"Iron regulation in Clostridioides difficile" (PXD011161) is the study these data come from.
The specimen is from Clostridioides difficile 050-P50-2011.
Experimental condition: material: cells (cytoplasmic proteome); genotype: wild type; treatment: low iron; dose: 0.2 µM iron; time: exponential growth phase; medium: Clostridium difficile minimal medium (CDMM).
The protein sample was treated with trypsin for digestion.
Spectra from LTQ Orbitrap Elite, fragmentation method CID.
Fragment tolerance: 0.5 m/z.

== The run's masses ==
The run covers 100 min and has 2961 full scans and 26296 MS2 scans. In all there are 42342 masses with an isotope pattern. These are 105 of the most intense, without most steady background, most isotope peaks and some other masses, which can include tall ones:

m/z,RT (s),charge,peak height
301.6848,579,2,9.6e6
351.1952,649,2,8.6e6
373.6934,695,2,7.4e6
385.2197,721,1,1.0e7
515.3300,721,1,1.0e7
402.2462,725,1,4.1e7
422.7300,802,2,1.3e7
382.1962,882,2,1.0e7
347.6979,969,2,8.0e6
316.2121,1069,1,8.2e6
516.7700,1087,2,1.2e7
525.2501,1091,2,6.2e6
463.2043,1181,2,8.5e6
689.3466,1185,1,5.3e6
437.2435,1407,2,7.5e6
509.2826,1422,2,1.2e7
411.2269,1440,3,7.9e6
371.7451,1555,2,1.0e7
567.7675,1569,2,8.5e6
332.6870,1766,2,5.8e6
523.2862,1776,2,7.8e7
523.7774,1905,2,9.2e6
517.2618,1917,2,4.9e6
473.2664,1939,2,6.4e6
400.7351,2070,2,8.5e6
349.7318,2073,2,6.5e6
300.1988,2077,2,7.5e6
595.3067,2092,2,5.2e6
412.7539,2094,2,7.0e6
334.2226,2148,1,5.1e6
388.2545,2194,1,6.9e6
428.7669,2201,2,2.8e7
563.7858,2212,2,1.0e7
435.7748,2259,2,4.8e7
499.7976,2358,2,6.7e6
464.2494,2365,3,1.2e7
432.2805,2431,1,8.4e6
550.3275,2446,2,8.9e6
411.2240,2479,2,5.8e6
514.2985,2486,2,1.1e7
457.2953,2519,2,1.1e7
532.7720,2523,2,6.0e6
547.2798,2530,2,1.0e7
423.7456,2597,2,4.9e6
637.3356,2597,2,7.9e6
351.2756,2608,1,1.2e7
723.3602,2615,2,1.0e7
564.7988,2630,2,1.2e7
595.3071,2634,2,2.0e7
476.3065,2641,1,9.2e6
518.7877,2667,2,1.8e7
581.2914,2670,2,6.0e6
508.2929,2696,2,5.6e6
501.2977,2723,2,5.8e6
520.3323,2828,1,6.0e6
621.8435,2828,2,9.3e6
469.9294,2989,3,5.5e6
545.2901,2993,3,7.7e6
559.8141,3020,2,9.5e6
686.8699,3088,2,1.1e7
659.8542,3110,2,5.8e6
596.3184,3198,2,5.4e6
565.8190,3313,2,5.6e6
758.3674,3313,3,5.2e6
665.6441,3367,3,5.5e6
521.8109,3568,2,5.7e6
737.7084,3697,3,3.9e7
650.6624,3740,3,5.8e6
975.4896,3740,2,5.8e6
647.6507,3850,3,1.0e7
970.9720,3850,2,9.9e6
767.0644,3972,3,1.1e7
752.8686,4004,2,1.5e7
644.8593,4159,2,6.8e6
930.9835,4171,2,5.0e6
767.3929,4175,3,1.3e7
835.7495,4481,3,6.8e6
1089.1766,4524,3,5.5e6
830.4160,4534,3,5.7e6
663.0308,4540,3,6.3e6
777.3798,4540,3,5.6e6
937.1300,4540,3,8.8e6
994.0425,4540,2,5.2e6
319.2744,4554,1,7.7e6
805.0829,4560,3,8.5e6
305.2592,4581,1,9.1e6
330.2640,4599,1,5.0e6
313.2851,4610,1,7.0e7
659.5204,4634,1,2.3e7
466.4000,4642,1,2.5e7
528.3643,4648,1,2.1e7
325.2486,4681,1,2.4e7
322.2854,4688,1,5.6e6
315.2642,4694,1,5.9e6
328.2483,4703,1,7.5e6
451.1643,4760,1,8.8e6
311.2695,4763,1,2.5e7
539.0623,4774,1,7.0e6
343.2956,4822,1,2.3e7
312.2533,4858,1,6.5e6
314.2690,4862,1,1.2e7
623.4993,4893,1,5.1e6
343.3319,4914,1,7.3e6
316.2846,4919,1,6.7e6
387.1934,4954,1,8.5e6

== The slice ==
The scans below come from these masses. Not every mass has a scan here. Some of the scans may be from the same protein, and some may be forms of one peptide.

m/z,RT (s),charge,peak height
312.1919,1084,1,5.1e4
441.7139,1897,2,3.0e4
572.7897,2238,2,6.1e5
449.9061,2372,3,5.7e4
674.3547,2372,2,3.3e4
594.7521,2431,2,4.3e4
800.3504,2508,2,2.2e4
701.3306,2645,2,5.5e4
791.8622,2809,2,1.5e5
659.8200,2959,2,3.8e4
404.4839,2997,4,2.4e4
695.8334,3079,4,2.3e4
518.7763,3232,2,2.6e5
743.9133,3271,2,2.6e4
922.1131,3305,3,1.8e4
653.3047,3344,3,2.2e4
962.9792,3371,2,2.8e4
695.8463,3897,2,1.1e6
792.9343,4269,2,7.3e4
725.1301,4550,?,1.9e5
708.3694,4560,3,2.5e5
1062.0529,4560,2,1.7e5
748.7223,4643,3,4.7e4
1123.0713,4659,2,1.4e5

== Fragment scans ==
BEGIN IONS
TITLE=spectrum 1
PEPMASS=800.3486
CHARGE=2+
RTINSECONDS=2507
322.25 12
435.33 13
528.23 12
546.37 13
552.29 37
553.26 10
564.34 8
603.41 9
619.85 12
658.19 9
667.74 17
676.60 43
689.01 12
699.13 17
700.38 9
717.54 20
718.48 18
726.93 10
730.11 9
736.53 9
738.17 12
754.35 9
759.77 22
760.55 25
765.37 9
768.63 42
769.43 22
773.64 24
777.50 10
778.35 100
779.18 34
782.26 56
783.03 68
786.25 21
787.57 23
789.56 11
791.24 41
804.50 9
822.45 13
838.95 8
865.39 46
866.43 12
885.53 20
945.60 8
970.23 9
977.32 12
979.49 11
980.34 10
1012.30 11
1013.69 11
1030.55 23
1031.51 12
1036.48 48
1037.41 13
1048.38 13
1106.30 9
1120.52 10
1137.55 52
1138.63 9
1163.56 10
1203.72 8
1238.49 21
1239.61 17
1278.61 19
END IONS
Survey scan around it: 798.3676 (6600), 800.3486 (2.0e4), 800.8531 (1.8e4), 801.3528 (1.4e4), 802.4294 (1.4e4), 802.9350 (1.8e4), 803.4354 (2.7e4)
Assignment: FTLTTGNSPEN[Deamidated]DM[Oxidation]R (98%)
Source protein: Valine--tRNA ligase (valS, Q180A1)
Assigned peaks: 322.25 [y2] | 435.33 [a4] | 546.37 [b5-H2O] | 552.29 [y4] | 553.26 [y4 iso1] | 564.34 [b5] | 603.41 [b6-H2O] | 619.85 [y11(2+)] | 676.60 [y12(2+)] | 726.93 [y13(2+)] | 778.35 [y6] | 779.18 [y6 iso1] | 791.24 [p-H2O(2+)] | 804.50 [b8-H2O] | 822.45 [b8] | 865.39 [y7] | 866.43 [y7 iso1] | 979.49 [y8] | 1030.55 [b10-H2O] | 1036.48 [y9] | 1037.41 [y9 iso1] | 1120.52 [y10-NH3] | 1137.55 [y10] | 1138.63 [y10 iso1] | 1163.56 [b11] | 1238.49 [y11] | 1239.61 [y11 iso1] | 1278.61 [b12]

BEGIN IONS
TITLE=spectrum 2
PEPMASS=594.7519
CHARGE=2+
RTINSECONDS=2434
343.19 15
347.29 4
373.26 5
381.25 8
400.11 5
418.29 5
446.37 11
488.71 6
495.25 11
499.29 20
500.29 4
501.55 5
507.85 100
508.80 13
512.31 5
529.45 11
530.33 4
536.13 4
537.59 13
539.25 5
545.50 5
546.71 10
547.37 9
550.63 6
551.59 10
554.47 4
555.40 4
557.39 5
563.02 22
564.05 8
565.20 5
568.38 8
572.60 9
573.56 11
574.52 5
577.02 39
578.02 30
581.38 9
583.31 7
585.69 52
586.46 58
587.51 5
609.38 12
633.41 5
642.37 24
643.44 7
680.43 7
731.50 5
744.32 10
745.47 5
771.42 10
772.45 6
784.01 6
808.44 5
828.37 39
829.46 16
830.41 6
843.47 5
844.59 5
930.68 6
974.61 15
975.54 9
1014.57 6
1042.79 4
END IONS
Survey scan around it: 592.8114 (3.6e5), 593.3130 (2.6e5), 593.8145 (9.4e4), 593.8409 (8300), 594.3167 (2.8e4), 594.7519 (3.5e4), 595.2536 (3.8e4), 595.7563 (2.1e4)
Assignment: SSWGEFNSM[Oxidation]K (99%)
Source protein: Cell surface protein cwp84 (cwp84, Q183M1)
Assigned peaks: 343.19 [b3-H2O] | 381.25 [y3] | 400.11 [b4-H2O] | 418.29 [b4] | 495.25 [y4] | 507.85 [y8(2+)] | 547.37 [b5] | 551.59 [y9(2+)] | 585.69 [p-H2O(2+)] | 642.37 [y5] | 643.44 [y5 iso1] | 771.42 [y6] | 772.45 [y6 iso1] | 808.44 [b7] | 828.37 [y7] | 829.46 [y7 iso1]

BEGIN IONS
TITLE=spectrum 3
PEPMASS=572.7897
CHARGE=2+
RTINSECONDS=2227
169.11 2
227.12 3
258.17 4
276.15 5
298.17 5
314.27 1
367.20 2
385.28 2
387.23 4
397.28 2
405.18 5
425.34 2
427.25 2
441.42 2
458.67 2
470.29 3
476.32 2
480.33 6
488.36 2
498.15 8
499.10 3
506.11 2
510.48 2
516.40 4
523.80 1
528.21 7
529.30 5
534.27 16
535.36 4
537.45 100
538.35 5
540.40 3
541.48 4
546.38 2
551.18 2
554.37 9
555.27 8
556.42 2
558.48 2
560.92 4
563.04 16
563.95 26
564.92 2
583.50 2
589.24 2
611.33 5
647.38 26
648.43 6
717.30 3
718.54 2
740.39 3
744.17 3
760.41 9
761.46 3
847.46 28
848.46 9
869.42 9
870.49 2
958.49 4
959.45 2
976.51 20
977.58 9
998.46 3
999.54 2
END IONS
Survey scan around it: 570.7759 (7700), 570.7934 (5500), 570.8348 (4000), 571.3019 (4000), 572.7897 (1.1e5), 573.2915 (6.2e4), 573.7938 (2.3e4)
Assignment: APESLIEEEK (99%)
Source protein: Valine--tRNA ligase (valS, Q180A1)
Assigned peaks: 258.17 [y2-H2O] | 276.15 [y2] | 298.17 [b3] | 385.28 [b4] | 387.23 [y3-H2O] | 405.18 [y3] | 470.29 [a5] | 480.33 [b5-H2O] | 498.15 [b5] | 499.10 [b5 iso1] | 534.27 [y4] | 535.36 [y4 iso1] | 537.45 [y9(2+)] | 563.95 [p-H2O(2+)] | 611.33 [b6] | 647.38 [y5] | 648.43 [y5 iso1] | 740.39 [b7] | 760.41 [y6] | 761.46 [y6 iso1] | 847.46 [y7] | 848.46 [y7 iso1] | 869.42 [b8] | 870.49 [b8 iso1] | 958.49 [y8-H2O] | 976.51 [y8] | 977.58 [y8 iso1] | 998.46 [b9] | 999.54 [b9 iso1]

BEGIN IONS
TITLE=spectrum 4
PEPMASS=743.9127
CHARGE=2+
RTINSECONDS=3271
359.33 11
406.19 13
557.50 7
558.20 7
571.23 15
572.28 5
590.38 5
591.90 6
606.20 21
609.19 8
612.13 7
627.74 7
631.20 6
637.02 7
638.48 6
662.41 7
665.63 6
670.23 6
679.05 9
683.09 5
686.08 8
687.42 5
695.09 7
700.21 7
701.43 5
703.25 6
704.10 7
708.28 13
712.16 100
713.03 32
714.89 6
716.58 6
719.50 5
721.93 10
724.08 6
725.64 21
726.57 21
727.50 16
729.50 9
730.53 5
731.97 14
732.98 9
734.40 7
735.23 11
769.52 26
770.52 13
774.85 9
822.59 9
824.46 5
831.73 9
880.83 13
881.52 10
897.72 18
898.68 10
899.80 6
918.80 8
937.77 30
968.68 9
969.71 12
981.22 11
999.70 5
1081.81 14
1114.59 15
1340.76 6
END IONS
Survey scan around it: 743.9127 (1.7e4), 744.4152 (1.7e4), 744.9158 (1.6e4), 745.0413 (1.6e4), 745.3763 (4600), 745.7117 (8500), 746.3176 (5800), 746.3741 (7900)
Assignment: M[Oxidation]EELAKPAIDILK (99%)
Source protein: Valine--tRNA ligase (valS, Q180A1)
Assigned peaks: 406.19 [b3] | 590.38 [b5] | 606.20 [y11(2+)] | 735.23 [p-H2O(2+)] | 769.52 [y7] | 770.52 [y7 iso1] | 897.72 [y8] | 898.68 [y8 iso1] | 968.68 [y9] | 999.70 [b9] | 1081.81 [y10] | 1114.59 [b10] | 1340.76 [b12]

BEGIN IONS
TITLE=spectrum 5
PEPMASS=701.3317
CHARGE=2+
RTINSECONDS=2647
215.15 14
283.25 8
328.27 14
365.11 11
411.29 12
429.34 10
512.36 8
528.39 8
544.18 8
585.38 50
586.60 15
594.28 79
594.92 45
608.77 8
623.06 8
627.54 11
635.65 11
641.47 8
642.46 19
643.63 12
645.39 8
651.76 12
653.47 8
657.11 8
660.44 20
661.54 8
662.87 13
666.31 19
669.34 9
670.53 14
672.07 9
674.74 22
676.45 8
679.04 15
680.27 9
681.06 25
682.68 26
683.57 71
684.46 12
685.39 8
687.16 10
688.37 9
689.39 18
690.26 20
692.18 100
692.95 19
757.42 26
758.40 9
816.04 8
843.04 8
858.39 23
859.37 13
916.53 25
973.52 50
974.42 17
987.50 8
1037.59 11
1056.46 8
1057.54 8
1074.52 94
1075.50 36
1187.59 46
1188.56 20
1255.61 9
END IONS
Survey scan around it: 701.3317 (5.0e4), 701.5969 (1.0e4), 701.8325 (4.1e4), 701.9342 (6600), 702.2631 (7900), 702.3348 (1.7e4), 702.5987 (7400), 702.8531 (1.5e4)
Assignment: TLLTDTDNYAM[Oxidation]K (99%)
Source protein: Cell surface protein cwp84 (cwp84, Q183M1)
Assigned peaks: 215.15 [b2] | 328.27 [b3] | 411.29 [b4-H2O] | 429.34 [b4] | 528.39 [y4] | 585.38 [y10-H2O(2+)] | 594.28 [y10(2+)] | 642.46 [y5] | 645.39 [b6] | 692.18 [p-H2O(2+)] | 757.42 [y6] | 758.40 [y6 iso1] | 858.39 [y7] | 859.37 [y7 iso1] | 973.52 [y8] | 974.42 [y8 iso1] | 1037.59 [b9] | 1056.46 [y9-H2O] | 1074.52 [y9] | 1075.50 [y9 iso1] | 1187.59 [y10] | 1188.56 [y10 iso1] | 1255.61 [b11]

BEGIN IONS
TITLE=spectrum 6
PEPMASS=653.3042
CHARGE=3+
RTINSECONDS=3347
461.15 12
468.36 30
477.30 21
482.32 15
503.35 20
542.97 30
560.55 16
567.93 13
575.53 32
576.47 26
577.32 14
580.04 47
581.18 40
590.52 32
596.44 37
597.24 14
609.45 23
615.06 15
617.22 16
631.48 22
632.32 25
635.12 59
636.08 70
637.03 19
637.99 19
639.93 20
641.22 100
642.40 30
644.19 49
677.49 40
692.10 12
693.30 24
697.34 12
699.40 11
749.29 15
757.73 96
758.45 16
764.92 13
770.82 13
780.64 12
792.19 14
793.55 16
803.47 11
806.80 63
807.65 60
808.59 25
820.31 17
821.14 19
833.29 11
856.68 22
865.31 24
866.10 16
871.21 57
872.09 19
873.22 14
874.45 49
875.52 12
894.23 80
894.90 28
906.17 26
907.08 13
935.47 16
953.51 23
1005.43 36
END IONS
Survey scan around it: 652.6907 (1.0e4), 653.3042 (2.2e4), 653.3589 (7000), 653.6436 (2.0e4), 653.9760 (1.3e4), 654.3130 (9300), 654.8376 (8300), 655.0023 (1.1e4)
Assignment: DSEKLDSVMFETDSVGAK (99%)
Source protein: Cell surface protein cwp84 (cwp84, Q183M1)
Assigned peaks: 477.30 [y9(2+)] | 503.35 [b9(2+)] | 542.97 [y10(2+)] | 636.08 [y12(2+)] | 641.22 [b11(2+)] | 677.49 [y7] | 692.10 [b12(2+)] | 758.45 [b7-NH3] | 871.21 [b16(2+)] | 874.45 [b8] | 875.52 [b8 iso1] | 953.51 [y9] | 1005.43 [b9]

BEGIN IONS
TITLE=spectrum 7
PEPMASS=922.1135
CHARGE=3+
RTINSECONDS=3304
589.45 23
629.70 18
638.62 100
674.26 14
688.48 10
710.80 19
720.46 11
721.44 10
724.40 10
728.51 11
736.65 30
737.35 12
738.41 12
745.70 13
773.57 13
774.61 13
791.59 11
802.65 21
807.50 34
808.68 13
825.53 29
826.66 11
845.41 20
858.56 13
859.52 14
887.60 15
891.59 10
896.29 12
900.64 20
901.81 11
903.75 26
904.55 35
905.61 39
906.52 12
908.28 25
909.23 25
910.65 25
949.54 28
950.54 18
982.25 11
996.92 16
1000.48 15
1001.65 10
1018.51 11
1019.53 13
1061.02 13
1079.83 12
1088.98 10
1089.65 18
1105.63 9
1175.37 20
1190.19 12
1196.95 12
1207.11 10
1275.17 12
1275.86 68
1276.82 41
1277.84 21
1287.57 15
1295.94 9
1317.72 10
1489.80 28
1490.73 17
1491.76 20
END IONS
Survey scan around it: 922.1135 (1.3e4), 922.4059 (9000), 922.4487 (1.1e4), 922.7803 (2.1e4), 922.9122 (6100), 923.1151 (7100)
Assignment: SEAQGATKPSNMDTAPTQFNVTDVVR (99%)
Source protein: Cell surface protein cwp84 (cwp84, Q183M1)
Assigned peaks: 589.45 [y5] | 638.62 [y11(2+)] | 688.48 [y6] | 724.40 [y13(2+)] | 736.65 [b15-H2O(2+)] | 745.70 [b15(2+)] | 773.57 [b8] | 802.65 [y7] | 904.55 [y16(2+)] | 949.54 [y8] | 950.54 [y8 iso1] | 982.25 [b19(2+)] | 996.92 [y18(2+)] | 1061.02 [y19(2+)] | 1088.98 [b21(2+)] | 1175.37 [y22(2+)] | 1196.95 [b23(2+)] | 1275.86 [y11] | 1276.82 [y11 iso1] | 1295.94 [b25(2+)] | 1317.72 [b13] | 1489.80 [b15] | 1490.73 [b15 iso1]

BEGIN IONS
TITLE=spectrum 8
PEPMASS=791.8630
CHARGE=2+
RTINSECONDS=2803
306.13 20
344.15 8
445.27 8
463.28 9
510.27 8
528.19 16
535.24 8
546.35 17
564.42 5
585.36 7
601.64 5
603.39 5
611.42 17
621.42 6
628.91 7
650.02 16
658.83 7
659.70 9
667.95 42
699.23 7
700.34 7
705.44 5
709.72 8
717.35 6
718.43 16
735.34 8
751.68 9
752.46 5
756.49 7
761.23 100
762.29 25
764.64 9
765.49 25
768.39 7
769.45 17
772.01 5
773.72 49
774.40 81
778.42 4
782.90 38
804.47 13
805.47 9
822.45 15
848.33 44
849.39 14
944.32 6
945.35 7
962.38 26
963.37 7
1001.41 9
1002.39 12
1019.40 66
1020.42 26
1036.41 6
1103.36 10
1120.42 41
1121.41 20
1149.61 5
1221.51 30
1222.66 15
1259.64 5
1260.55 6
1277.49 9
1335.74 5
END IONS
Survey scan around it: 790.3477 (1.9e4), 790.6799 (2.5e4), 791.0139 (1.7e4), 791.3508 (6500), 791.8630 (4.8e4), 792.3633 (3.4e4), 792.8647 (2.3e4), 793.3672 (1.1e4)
Relative to scan 1, this peptide measures about 16.97 Da lighter. The peaks in common include scan 1's b5 and b8. Moved by the same mass: that scan's y4 to 535.24, y6 to 761.23, y7 to 848.33, y8 to 962.38, y9 to 1019.40.
Assignment: FTLTTGNSPENDMR (99%)
Source protein: Valine--tRNA ligase (valS, Q180A1)
Assigned peaks: 306.13 [y2] | 344.15 [b3-H2O] | 445.27 [b4-H2O] | 463.28 [b4] | 510.27 [y9(2+)] | 535.24 [y4] | 546.35 [b5-H2O] | 564.42 [b5] | 603.39 [b6-H2O] | 611.42 [y11(2+)] | 621.42 [b6] | 658.83 [y12-H2O(2+)] | 667.95 [y12(2+)] | 717.35 [b7-H2O] | 735.34 [b7] | 761.23 [y6] | 762.29 [y6 iso1] | 782.90 [p-H2O(2+)] | 822.45 [b8] | 848.33 [y7] | 849.39 [y7 iso1] | 944.32 [y8-H2O] | 945.35 [y8-NH3] | 962.38 [y8] | 963.37 [y8 iso1] | 1001.41 [y9-H2O] | 1002.39 [y9-NH3] | 1019.40 [y9] | 1020.42 [y9 iso1] | 1103.36 [y10-NH3] | 1120.42 [y10] | 1121.41 [y10 iso1] | 1221.51 [y11] | 1222.66 [y11 iso1] | 1259.64 [b12-H2O] | 1260.55 [b12-NH3] | 1277.49 [b12]

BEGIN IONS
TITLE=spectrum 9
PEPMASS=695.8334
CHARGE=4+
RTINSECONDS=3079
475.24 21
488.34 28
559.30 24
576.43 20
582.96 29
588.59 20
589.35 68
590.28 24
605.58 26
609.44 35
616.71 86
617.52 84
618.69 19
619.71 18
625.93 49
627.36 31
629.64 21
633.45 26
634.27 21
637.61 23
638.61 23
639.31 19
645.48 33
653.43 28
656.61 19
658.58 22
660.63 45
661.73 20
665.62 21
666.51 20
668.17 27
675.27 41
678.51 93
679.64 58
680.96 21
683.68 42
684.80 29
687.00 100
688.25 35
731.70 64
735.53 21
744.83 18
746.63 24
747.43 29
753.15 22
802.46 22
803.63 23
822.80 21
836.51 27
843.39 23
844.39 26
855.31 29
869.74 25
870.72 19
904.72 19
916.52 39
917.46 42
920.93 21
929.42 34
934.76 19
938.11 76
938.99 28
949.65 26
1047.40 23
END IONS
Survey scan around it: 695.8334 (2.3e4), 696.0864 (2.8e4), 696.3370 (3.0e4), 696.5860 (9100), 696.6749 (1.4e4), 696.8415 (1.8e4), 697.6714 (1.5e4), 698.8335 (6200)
Compared with scan 7, this peptide measures about 15.99 Da heavier. The peaks in common include scan 7's y5, y6, y7 and y8.
Assignment: SEAQGATKPSNM[Oxidation]DTAPTQFNVTDVVR (90%)
Source protein: Cell surface protein cwp84 (cwp84, Q183M1)
Assigned peaks: 488.34 [y4] | 589.35 [y5] | 590.28 [y5 iso1] | 645.48 [b7] | 688.25 [y6] | 802.46 [y7] | 916.52 [b18(2+)] | 949.65 [y8]

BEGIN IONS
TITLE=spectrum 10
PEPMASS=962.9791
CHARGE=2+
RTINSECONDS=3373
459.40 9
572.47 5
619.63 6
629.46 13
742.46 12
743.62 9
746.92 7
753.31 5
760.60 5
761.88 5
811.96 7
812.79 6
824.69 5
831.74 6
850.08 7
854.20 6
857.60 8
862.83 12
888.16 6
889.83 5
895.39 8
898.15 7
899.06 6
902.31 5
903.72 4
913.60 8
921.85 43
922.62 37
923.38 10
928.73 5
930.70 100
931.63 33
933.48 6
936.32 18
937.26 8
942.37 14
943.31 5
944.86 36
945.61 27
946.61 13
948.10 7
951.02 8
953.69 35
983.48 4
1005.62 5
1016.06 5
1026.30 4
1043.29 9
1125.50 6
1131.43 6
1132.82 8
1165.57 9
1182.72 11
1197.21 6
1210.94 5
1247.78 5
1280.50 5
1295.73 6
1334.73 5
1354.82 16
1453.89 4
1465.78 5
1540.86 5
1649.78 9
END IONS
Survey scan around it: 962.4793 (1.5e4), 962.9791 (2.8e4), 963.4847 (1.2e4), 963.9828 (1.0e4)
Assignment: EATNNM[Oxidation]DKFDLGIALQK picked at isotope +1 (99%)
Source protein: Valine--tRNA ligase (valS, Q180A1)
Assigned peaks: 459.40 [y4] | 572.47 [y5] | 629.46 [y6] | 742.46 [y7] | 811.96 [y14(2+)] | 857.60 [y8] | 862.83 [y15(2+)] | 898.15 [y16(2+)] | 902.31 [b8-H2O] | 953.69 [p-H2O(2+)] | 1132.82 [y10] | 1165.57 [b10-NH3] | 1182.72 [b10] | 1247.78 [y11] | 1295.73 [b11] | 1334.73 [b12-H2O] | 1465.78 [b13] | 1649.78 [b15]

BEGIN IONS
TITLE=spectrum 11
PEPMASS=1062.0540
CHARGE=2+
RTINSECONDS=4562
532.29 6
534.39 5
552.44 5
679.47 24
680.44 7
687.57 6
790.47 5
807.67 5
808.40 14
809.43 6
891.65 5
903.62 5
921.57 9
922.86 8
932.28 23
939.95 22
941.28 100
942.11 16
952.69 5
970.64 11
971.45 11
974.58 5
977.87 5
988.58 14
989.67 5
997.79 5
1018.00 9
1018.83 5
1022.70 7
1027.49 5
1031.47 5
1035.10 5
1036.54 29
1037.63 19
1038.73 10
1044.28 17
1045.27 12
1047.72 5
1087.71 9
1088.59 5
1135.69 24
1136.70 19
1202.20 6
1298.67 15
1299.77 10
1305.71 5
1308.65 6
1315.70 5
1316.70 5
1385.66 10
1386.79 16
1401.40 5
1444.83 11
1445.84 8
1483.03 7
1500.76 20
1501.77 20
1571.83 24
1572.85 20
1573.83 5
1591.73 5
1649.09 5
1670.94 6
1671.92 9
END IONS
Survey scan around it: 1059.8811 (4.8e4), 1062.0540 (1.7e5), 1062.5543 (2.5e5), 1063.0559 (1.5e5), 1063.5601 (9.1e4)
Assignment: ELPIVADSYVDLEFGTGAVK (99%)
Source protein: Valine--tRNA ligase (valS, Q180A1)
Assigned peaks: 532.29 [y6] | 534.39 [b5-H2O] | 552.44 [b5] | 679.47 [y7] | 680.44 [y7 iso1] | 790.47 [y8-H2O] | 808.40 [y8] | 809.43 [y8 iso1] | 903.62 [y9-H2O] | 921.57 [y9] | 941.28 [y18(2+)] | 970.64 [b9-H2O] | 988.58 [b9] | 989.67 [b9 iso1] | 997.79 [y19(2+)] | 1036.54 [y10] | 1037.63 [y10 iso1] | 1087.71 [b10] | 1088.59 [b10 iso1] | 1135.69 [y11] | 1136.70 [y11 iso1] | 1298.67 [y12] | 1299.77 [y12 iso1] | 1315.70 [b12] | 1316.70 [b12 iso1] | 1385.66 [y13] | 1444.83 [b13] | 1445.84 [b13 iso1] | 1500.76 [y14] | 1501.77 [y14 iso1] | 1571.83 [y15] | 1572.85 [y15 iso1] | 1591.73 [b14] | 1670.94 [y16]

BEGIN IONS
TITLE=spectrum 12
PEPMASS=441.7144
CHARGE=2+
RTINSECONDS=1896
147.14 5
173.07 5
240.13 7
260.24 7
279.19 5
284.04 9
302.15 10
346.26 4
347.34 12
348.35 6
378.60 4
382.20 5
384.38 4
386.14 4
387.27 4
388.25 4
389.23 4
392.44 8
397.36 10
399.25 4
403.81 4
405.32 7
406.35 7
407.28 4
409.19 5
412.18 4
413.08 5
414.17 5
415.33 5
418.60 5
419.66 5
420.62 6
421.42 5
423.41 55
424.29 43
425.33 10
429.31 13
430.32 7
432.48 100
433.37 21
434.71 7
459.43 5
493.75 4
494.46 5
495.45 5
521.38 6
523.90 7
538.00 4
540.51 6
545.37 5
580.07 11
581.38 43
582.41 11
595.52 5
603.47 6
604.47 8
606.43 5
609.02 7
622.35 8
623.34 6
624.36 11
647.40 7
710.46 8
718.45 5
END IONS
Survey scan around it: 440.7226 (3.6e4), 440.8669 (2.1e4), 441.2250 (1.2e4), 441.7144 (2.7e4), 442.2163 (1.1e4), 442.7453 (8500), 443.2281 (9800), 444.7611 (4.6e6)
Assignment: ATDYDGIK (70%)
Source protein: Surface layer protein A (slpA, A0A169TEF0), if the peptide is right
Assigned peaks: 147.14 [y1] | 173.07 [b2] | 397.36 [y7-H2O(2+)] | 415.33 [y4-NH3] | 432.48 [y4] | 433.37 [y4 iso1] | 710.46 [y6] | 718.45 [b7-H2O]

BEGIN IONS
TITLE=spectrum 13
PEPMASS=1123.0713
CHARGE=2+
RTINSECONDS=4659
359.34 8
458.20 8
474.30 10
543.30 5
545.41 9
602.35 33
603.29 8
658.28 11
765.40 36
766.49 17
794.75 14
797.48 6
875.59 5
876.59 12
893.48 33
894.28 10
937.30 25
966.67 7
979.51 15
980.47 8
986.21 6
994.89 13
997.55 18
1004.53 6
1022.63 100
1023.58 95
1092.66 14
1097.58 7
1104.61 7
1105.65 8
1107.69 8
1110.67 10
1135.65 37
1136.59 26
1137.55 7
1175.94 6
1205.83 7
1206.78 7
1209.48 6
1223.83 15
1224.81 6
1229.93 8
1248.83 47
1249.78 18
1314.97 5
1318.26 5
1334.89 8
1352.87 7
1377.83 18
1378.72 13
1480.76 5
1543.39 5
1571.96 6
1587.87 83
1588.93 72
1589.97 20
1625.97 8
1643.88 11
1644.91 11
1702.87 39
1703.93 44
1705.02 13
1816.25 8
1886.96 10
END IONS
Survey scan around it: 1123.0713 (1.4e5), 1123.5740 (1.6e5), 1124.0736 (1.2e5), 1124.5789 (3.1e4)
Assignment: SLGN[Deamidated]GIDPLEIIEQYGADALR (90%)
Source protein: Valine--tRNA ligase (valS, Q180A1)
Assigned peaks: 359.34 [y3] | 474.30 [y4] | 543.30 [b6] | 545.41 [y5] | 602.35 [y6] | 603.29 [y6 iso1] | 658.28 [b7] | 765.40 [y7] | 766.49 [y7 iso1] | 794.75 [y14(2+)] | 875.59 [y8-H2O] | 893.48 [y8] | 937.30 [y17(2+)] | 979.51 [b10-H2O] | 994.89 [y18(2+)] | 997.55 [b10] | 1004.53 [y9-H2O] | 1022.63 [y9] | 1092.66 [b11-H2O] | 1110.67 [b11] | 1135.65 [y10] | 1136.59 [y10 iso1] | 1205.83 [b12-H2O] | 1206.78 [b12-NH3] | 1223.83 [b12] | 1224.81 [b12 iso1] | 1248.83 [y11] | 1249.78 [y11 iso1] | 1334.89 [b13-H2O] | 1352.87 [b13] | 1377.83 [y12] | 1378.72 [y12 iso1] | 1480.76 [b14] | 1587.87 [y14] | 1588.93 [y14 iso1] | 1625.97 [b15-H2O] | 1643.88 [b15] | 1644.91 [b15 iso1] | 1702.87 [y15] | 1703.93 [y15 iso1] | 1886.96 [b18]

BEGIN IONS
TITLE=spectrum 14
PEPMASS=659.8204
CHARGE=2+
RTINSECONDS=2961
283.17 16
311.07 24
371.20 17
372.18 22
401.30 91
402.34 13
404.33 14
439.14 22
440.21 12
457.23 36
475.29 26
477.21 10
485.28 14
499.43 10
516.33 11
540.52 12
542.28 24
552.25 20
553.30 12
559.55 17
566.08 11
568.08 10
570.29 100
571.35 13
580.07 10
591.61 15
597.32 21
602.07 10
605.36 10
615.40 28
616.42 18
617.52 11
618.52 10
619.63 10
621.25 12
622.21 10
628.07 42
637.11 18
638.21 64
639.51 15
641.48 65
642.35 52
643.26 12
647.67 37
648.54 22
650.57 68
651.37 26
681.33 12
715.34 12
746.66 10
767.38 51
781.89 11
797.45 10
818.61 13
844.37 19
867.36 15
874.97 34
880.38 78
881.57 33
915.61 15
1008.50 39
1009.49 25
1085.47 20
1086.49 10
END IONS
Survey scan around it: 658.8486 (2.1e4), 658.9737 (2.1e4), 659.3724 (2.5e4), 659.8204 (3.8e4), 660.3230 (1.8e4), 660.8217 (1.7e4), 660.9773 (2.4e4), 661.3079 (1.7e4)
Assignment: M[Oxidation]YQLEYAGLSK (99%)
Source protein: Cell surface protein cwp84 (cwp84, Q183M1)
Assigned peaks: 283.17 [a2] | 311.07 [b2] | 404.33 [y4] | 439.14 [b3] | 475.29 [y5] | 552.25 [b4] | 638.21 [y6] | 650.57 [p-H2O(2+)] | 681.33 [b5] | 767.38 [y7] | 844.37 [b6] | 880.38 [y8] | 881.57 [y8 iso1] | 1008.50 [y9] | 1009.49 [y9 iso1] | 1085.47 [b9] | 1086.49 [b9 iso1]

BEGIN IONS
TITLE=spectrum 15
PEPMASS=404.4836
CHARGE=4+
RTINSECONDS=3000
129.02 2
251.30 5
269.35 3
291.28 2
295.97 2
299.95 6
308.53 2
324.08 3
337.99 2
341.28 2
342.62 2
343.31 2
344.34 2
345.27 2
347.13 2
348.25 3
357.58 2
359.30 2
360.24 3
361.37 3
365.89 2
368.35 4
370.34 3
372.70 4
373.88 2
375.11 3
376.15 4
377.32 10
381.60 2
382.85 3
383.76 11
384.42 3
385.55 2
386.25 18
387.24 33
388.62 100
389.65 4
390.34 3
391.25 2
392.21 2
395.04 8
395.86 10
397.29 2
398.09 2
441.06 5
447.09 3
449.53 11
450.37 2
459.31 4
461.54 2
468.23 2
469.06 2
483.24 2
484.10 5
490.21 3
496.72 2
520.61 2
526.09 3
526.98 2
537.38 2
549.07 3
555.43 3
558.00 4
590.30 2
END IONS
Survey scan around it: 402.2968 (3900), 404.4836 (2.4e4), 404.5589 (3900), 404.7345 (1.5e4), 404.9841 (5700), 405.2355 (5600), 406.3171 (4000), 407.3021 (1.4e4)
Assignment: M[Oxidation]EELAKPAIDILKK (80%)
Source protein: Valine--tRNA ligase (valS, Q180A1), if the peptide is right
Assigned peaks: 388.62 [y3] | 389.65 [y3 iso1] | 449.53 [y8(2+)]

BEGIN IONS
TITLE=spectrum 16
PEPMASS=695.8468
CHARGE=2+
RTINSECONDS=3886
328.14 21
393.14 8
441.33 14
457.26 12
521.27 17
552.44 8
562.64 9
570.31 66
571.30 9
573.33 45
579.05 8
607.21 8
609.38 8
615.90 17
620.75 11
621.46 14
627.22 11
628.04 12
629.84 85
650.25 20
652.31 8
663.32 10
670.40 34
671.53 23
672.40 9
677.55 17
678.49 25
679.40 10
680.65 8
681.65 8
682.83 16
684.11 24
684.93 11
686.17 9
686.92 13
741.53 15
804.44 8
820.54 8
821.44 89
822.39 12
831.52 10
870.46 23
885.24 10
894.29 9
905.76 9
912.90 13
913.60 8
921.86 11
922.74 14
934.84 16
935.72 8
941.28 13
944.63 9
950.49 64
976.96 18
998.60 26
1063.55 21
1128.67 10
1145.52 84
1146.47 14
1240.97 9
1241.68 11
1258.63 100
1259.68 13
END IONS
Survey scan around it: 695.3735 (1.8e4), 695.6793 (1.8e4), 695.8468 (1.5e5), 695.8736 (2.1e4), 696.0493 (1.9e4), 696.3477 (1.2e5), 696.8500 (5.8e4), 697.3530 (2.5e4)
Assignment: unassigned

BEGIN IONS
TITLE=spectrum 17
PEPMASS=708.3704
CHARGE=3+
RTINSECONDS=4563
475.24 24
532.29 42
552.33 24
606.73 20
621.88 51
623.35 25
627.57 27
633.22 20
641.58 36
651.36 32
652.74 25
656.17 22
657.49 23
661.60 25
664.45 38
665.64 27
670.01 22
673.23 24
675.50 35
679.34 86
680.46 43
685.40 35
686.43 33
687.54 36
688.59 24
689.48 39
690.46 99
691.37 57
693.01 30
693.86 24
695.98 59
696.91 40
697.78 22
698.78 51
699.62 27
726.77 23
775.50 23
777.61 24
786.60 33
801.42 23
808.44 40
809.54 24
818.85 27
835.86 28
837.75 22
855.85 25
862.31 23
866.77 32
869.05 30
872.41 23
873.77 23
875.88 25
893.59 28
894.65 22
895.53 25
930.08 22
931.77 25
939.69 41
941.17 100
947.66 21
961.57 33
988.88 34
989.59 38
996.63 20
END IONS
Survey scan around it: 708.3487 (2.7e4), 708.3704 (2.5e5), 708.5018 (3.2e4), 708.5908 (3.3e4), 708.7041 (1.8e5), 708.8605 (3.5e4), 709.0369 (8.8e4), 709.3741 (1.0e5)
The same neutral mass as scan 11, at another charge and at about the same time. Recurring here: that scan's b5, y6, y7, y8 and y18(2+).
Assignment: ELPIVADSYVDLEFGTGAVK (99%)
Source protein: Valine--tRNA ligase (valS, Q180A1)
Assigned peaks: 475.24 [y5] | 532.29 [y6] | 552.33 [b5] | 623.35 [b6] | 679.34 [y7] | 680.46 [y7 iso1] | 786.60 [y15(2+)] | 808.44 [y8] | 809.54 [y8 iso1] | 835.86 [y16(2+)] | 939.69 [b18(2+)] | 941.17 [y18(2+)]

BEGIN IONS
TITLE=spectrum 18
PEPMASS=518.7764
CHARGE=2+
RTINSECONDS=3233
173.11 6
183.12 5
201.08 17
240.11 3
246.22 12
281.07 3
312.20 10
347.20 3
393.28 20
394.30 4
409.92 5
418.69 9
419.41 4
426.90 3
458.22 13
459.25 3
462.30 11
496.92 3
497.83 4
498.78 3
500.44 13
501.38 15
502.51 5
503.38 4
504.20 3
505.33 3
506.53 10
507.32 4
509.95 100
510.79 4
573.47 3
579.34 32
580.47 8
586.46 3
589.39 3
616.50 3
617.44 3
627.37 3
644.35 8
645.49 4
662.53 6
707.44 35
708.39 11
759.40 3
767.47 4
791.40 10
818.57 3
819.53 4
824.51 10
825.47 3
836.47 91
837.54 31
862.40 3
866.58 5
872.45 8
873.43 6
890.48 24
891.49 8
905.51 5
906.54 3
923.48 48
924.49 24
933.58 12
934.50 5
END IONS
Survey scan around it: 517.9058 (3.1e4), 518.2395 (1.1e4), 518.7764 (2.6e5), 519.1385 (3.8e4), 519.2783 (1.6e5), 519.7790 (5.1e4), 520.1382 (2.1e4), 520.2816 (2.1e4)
Assignment: LSEQWFVK (99%)
Source protein: Valine--tRNA ligase (valS, Q180A1)
Assigned peaks: 173.11 [a2] | 183.12 [b2-H2O] | 201.08 [b2] | 246.22 [y2] | 312.20 [b3-H2O] | 393.28 [y3] | 394.30 [y3 iso1] | 418.69 [y6(2+)] | 458.22 [b4] | 459.25 [b4 iso1] | 462.30 [y7(2+)] | 509.95 [p-H2O(2+)] | 579.34 [y4] | 580.47 [y4 iso1] | 627.37 [b5-NH3] | 644.35 [b5] | 645.49 [b5 iso1] | 707.44 [y5] | 708.39 [y5 iso1] | 791.40 [b6] | 819.53 [y6-NH3] | 836.47 [y6] | 837.54 [y6 iso1] | 872.45 [b7-H2O] | 890.48 [b7] | 891.49 [b7 iso1] | 905.51 [y7-H2O] | 923.48 [y7] | 924.49 [y7 iso1]

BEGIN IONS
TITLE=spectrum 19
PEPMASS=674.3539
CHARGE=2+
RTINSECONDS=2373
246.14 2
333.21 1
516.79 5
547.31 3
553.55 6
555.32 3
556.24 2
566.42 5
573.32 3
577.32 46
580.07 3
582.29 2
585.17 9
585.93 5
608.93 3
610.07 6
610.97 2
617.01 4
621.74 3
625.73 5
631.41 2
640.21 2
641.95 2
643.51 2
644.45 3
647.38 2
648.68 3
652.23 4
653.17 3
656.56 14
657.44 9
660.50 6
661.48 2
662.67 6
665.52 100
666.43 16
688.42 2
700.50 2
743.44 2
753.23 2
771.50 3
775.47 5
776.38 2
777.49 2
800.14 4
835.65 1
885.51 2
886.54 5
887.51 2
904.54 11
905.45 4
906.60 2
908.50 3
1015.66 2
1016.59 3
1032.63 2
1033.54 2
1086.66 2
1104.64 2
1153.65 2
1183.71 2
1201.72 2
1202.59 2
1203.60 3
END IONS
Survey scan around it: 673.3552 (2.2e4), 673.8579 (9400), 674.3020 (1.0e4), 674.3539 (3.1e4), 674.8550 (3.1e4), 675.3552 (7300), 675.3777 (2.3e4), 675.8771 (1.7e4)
Assignment: ESVKEDLTLADK (99%)
Source protein: Valine--tRNA ligase (valS, Q180A1)
Assigned peaks: 333.21 [y3] | 547.31 [y5] | 555.32 [b5-H2O] | 566.42 [y10(2+)] | 573.32 [b5] | 610.07 [y11(2+)] | 643.51 [y6-NH3] | 660.50 [y6] | 661.48 [y6 iso1] | 665.52 [p-H2O(2+)] | 688.42 [b6] | 775.47 [y7] | 776.38 [y7 iso1] | 886.54 [y8-H2O] | 904.54 [y8] | 905.45 [y8 iso1] | 1032.63 [y9] | 1033.54 [y9 iso1] | 1086.66 [b10] | 1183.71 [b11-H2O]

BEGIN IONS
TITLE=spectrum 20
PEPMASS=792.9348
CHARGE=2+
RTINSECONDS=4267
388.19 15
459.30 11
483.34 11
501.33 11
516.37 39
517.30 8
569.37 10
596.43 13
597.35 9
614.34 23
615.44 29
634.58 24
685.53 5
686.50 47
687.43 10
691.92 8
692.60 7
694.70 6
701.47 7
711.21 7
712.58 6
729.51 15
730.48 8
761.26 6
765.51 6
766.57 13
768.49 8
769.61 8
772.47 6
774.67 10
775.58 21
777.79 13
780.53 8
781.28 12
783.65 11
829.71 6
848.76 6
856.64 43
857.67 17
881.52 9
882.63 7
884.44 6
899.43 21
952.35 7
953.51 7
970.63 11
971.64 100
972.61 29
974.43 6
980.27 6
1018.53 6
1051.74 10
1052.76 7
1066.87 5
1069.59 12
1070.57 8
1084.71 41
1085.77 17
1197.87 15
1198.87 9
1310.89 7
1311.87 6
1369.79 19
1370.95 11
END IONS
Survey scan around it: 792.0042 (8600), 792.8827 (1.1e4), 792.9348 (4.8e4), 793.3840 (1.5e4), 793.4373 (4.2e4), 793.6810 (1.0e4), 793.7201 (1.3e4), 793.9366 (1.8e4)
Assignment: SQGDLIDGLAVGALGAK (99%)
Source protein: Cell surface protein cwp84 (cwp84, Q183M1)
Assigned peaks: 388.19 [b4] | 459.30 [y5] | 483.34 [b5-H2O] | 501.33 [b5] | 516.37 [y6] | 517.30 [y6 iso1] | 596.43 [b6-H2O] | 614.34 [b6] | 615.44 [y7] | 685.53 [y15(2+)] | 686.50 [y8] | 687.43 [y8 iso1] | 701.47 [a7] | 729.51 [b7] | 730.48 [b7 iso1] | 768.49 [b8-H2O] | 856.64 [y10] | 857.67 [y10 iso1] | 881.52 [b9-H2O] | 899.43 [b9] | 970.63 [b10] | 971.64 [y11] | 972.61 [y11 iso1] | 1069.59 [b11] | 1070.57 [b11 iso1] | 1084.71 [y12] | 1085.77 [y12 iso1] | 1197.87 [y13] | 1198.87 [y13 iso1] | 1310.89 [b14] | 1311.87 [b14 iso1] | 1369.79 [y15] | 1370.95 [y15 iso1]

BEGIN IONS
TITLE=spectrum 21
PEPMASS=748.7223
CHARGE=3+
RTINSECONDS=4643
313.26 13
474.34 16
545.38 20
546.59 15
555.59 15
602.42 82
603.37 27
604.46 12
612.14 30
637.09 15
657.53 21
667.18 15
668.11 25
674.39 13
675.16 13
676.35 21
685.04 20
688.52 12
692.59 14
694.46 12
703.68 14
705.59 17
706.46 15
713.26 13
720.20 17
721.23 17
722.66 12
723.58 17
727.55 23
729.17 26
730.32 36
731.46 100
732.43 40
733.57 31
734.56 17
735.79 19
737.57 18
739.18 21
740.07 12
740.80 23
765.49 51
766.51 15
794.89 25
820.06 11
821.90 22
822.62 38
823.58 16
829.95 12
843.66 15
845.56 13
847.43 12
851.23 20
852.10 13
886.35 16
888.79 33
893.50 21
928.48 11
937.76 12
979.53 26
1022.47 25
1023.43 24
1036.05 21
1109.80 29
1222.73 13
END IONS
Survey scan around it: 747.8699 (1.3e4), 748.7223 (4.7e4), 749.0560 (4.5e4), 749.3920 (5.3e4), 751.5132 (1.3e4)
Compared with scan 13, the neutral mass is about 0.98 Da lighter. Shared peaks include scan 13's y4, y5, y6, y7, y8 and y14(2+).
Assignment: SLGNGIDPLEIIEQYGADALR (90%)
Source protein: Valine--tRNA ligase (valS, Q180A1)
Assigned peaks: 474.34 [y4] | 545.38 [y5] | 555.59 [b11(2+)] | 602.42 [y6] | 603.37 [y6 iso1] | 612.14 [b12(2+)] | 657.53 [b7] | 676.35 [b13(2+)] | 731.46 [b14-H2O(2+)] | 740.80 [b14(2+)] | 765.49 [y7] | 766.51 [y7 iso1] | 794.89 [y14(2+)] | 886.35 [b17(2+)] | 893.50 [y8] | 1022.47 [y9 or y19(2+)] | 1109.80 [b11] | 1222.73 [b12]

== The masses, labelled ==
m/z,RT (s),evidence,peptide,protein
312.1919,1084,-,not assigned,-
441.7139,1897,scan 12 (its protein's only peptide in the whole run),ATDYDGIK (uncertain),"slpA, if the peptide is right (rests on one peptide)"
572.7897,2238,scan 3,APESLIEEEK,valS
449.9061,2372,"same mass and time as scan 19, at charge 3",ESVKEDLTLADK,valS
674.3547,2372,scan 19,ESVKEDLTLADK,valS
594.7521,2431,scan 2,SSWGEFNSM[Oxidation]K,cwp84
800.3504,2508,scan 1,FTLTTGNSPEN[Deamidated]DM[Oxidation]R,valS
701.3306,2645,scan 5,TLLTDTDNYAM[Oxidation]K,cwp84
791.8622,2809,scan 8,FTLTTGNSPENDMR,valS
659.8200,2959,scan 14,M[Oxidation]YQLEYAGLSK,cwp84
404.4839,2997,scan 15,M[Oxidation]EELAKPAIDILKK (uncertain),"valS, if the peptide is right"
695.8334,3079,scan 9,SEAQGATKPSNM[Oxidation]DTAPTQFNVTDVVR,cwp84
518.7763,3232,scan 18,LSEQWFVK,valS
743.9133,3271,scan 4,M[Oxidation]EELAKPAIDILK,valS
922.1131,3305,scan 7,SEAQGATKPSNMDTAPTQFNVTDVVR,cwp84
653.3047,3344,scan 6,DSEKLDSVMFETDSVGAK,cwp84
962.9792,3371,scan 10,EATNNM[Oxidation]DKFDLGIALQK picked at isotope +1,valS
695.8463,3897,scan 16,not assigned,-
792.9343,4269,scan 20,SQGDLIDGLAVGALGAK,cwp84
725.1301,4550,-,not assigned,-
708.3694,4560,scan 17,ELPIVADSYVDLEFGTGAVK,valS
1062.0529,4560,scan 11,ELPIVADSYVDLEFGTGAVK,valS
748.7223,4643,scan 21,SLGNGIDPLEIIEQYGADALR,valS
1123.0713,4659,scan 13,SLGN[Deamidated]GIDPLEIIEQYGADALR,valS

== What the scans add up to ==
- Scans 1, 3, 4, 8, 10, 11, 13, 17, 18, 19 and 21: 8 peptides of Valine--tRNA ligase (valS, Q180A1). These scans cover residues 257-276, 359-379, 531-565, 603-614, 626-642 and 854-863 of its 888 residues. Scan 15 may belong here too.
- Scans 2, 5, 6, 7, 9, 14 and 20: 6 peptides of Cell surface protein cwp84 (cwp84, Q183M1). These scans cover residues 190-215, 294-303, 314-325, 336-346, 363-380 and 738-754 of its 803 residues.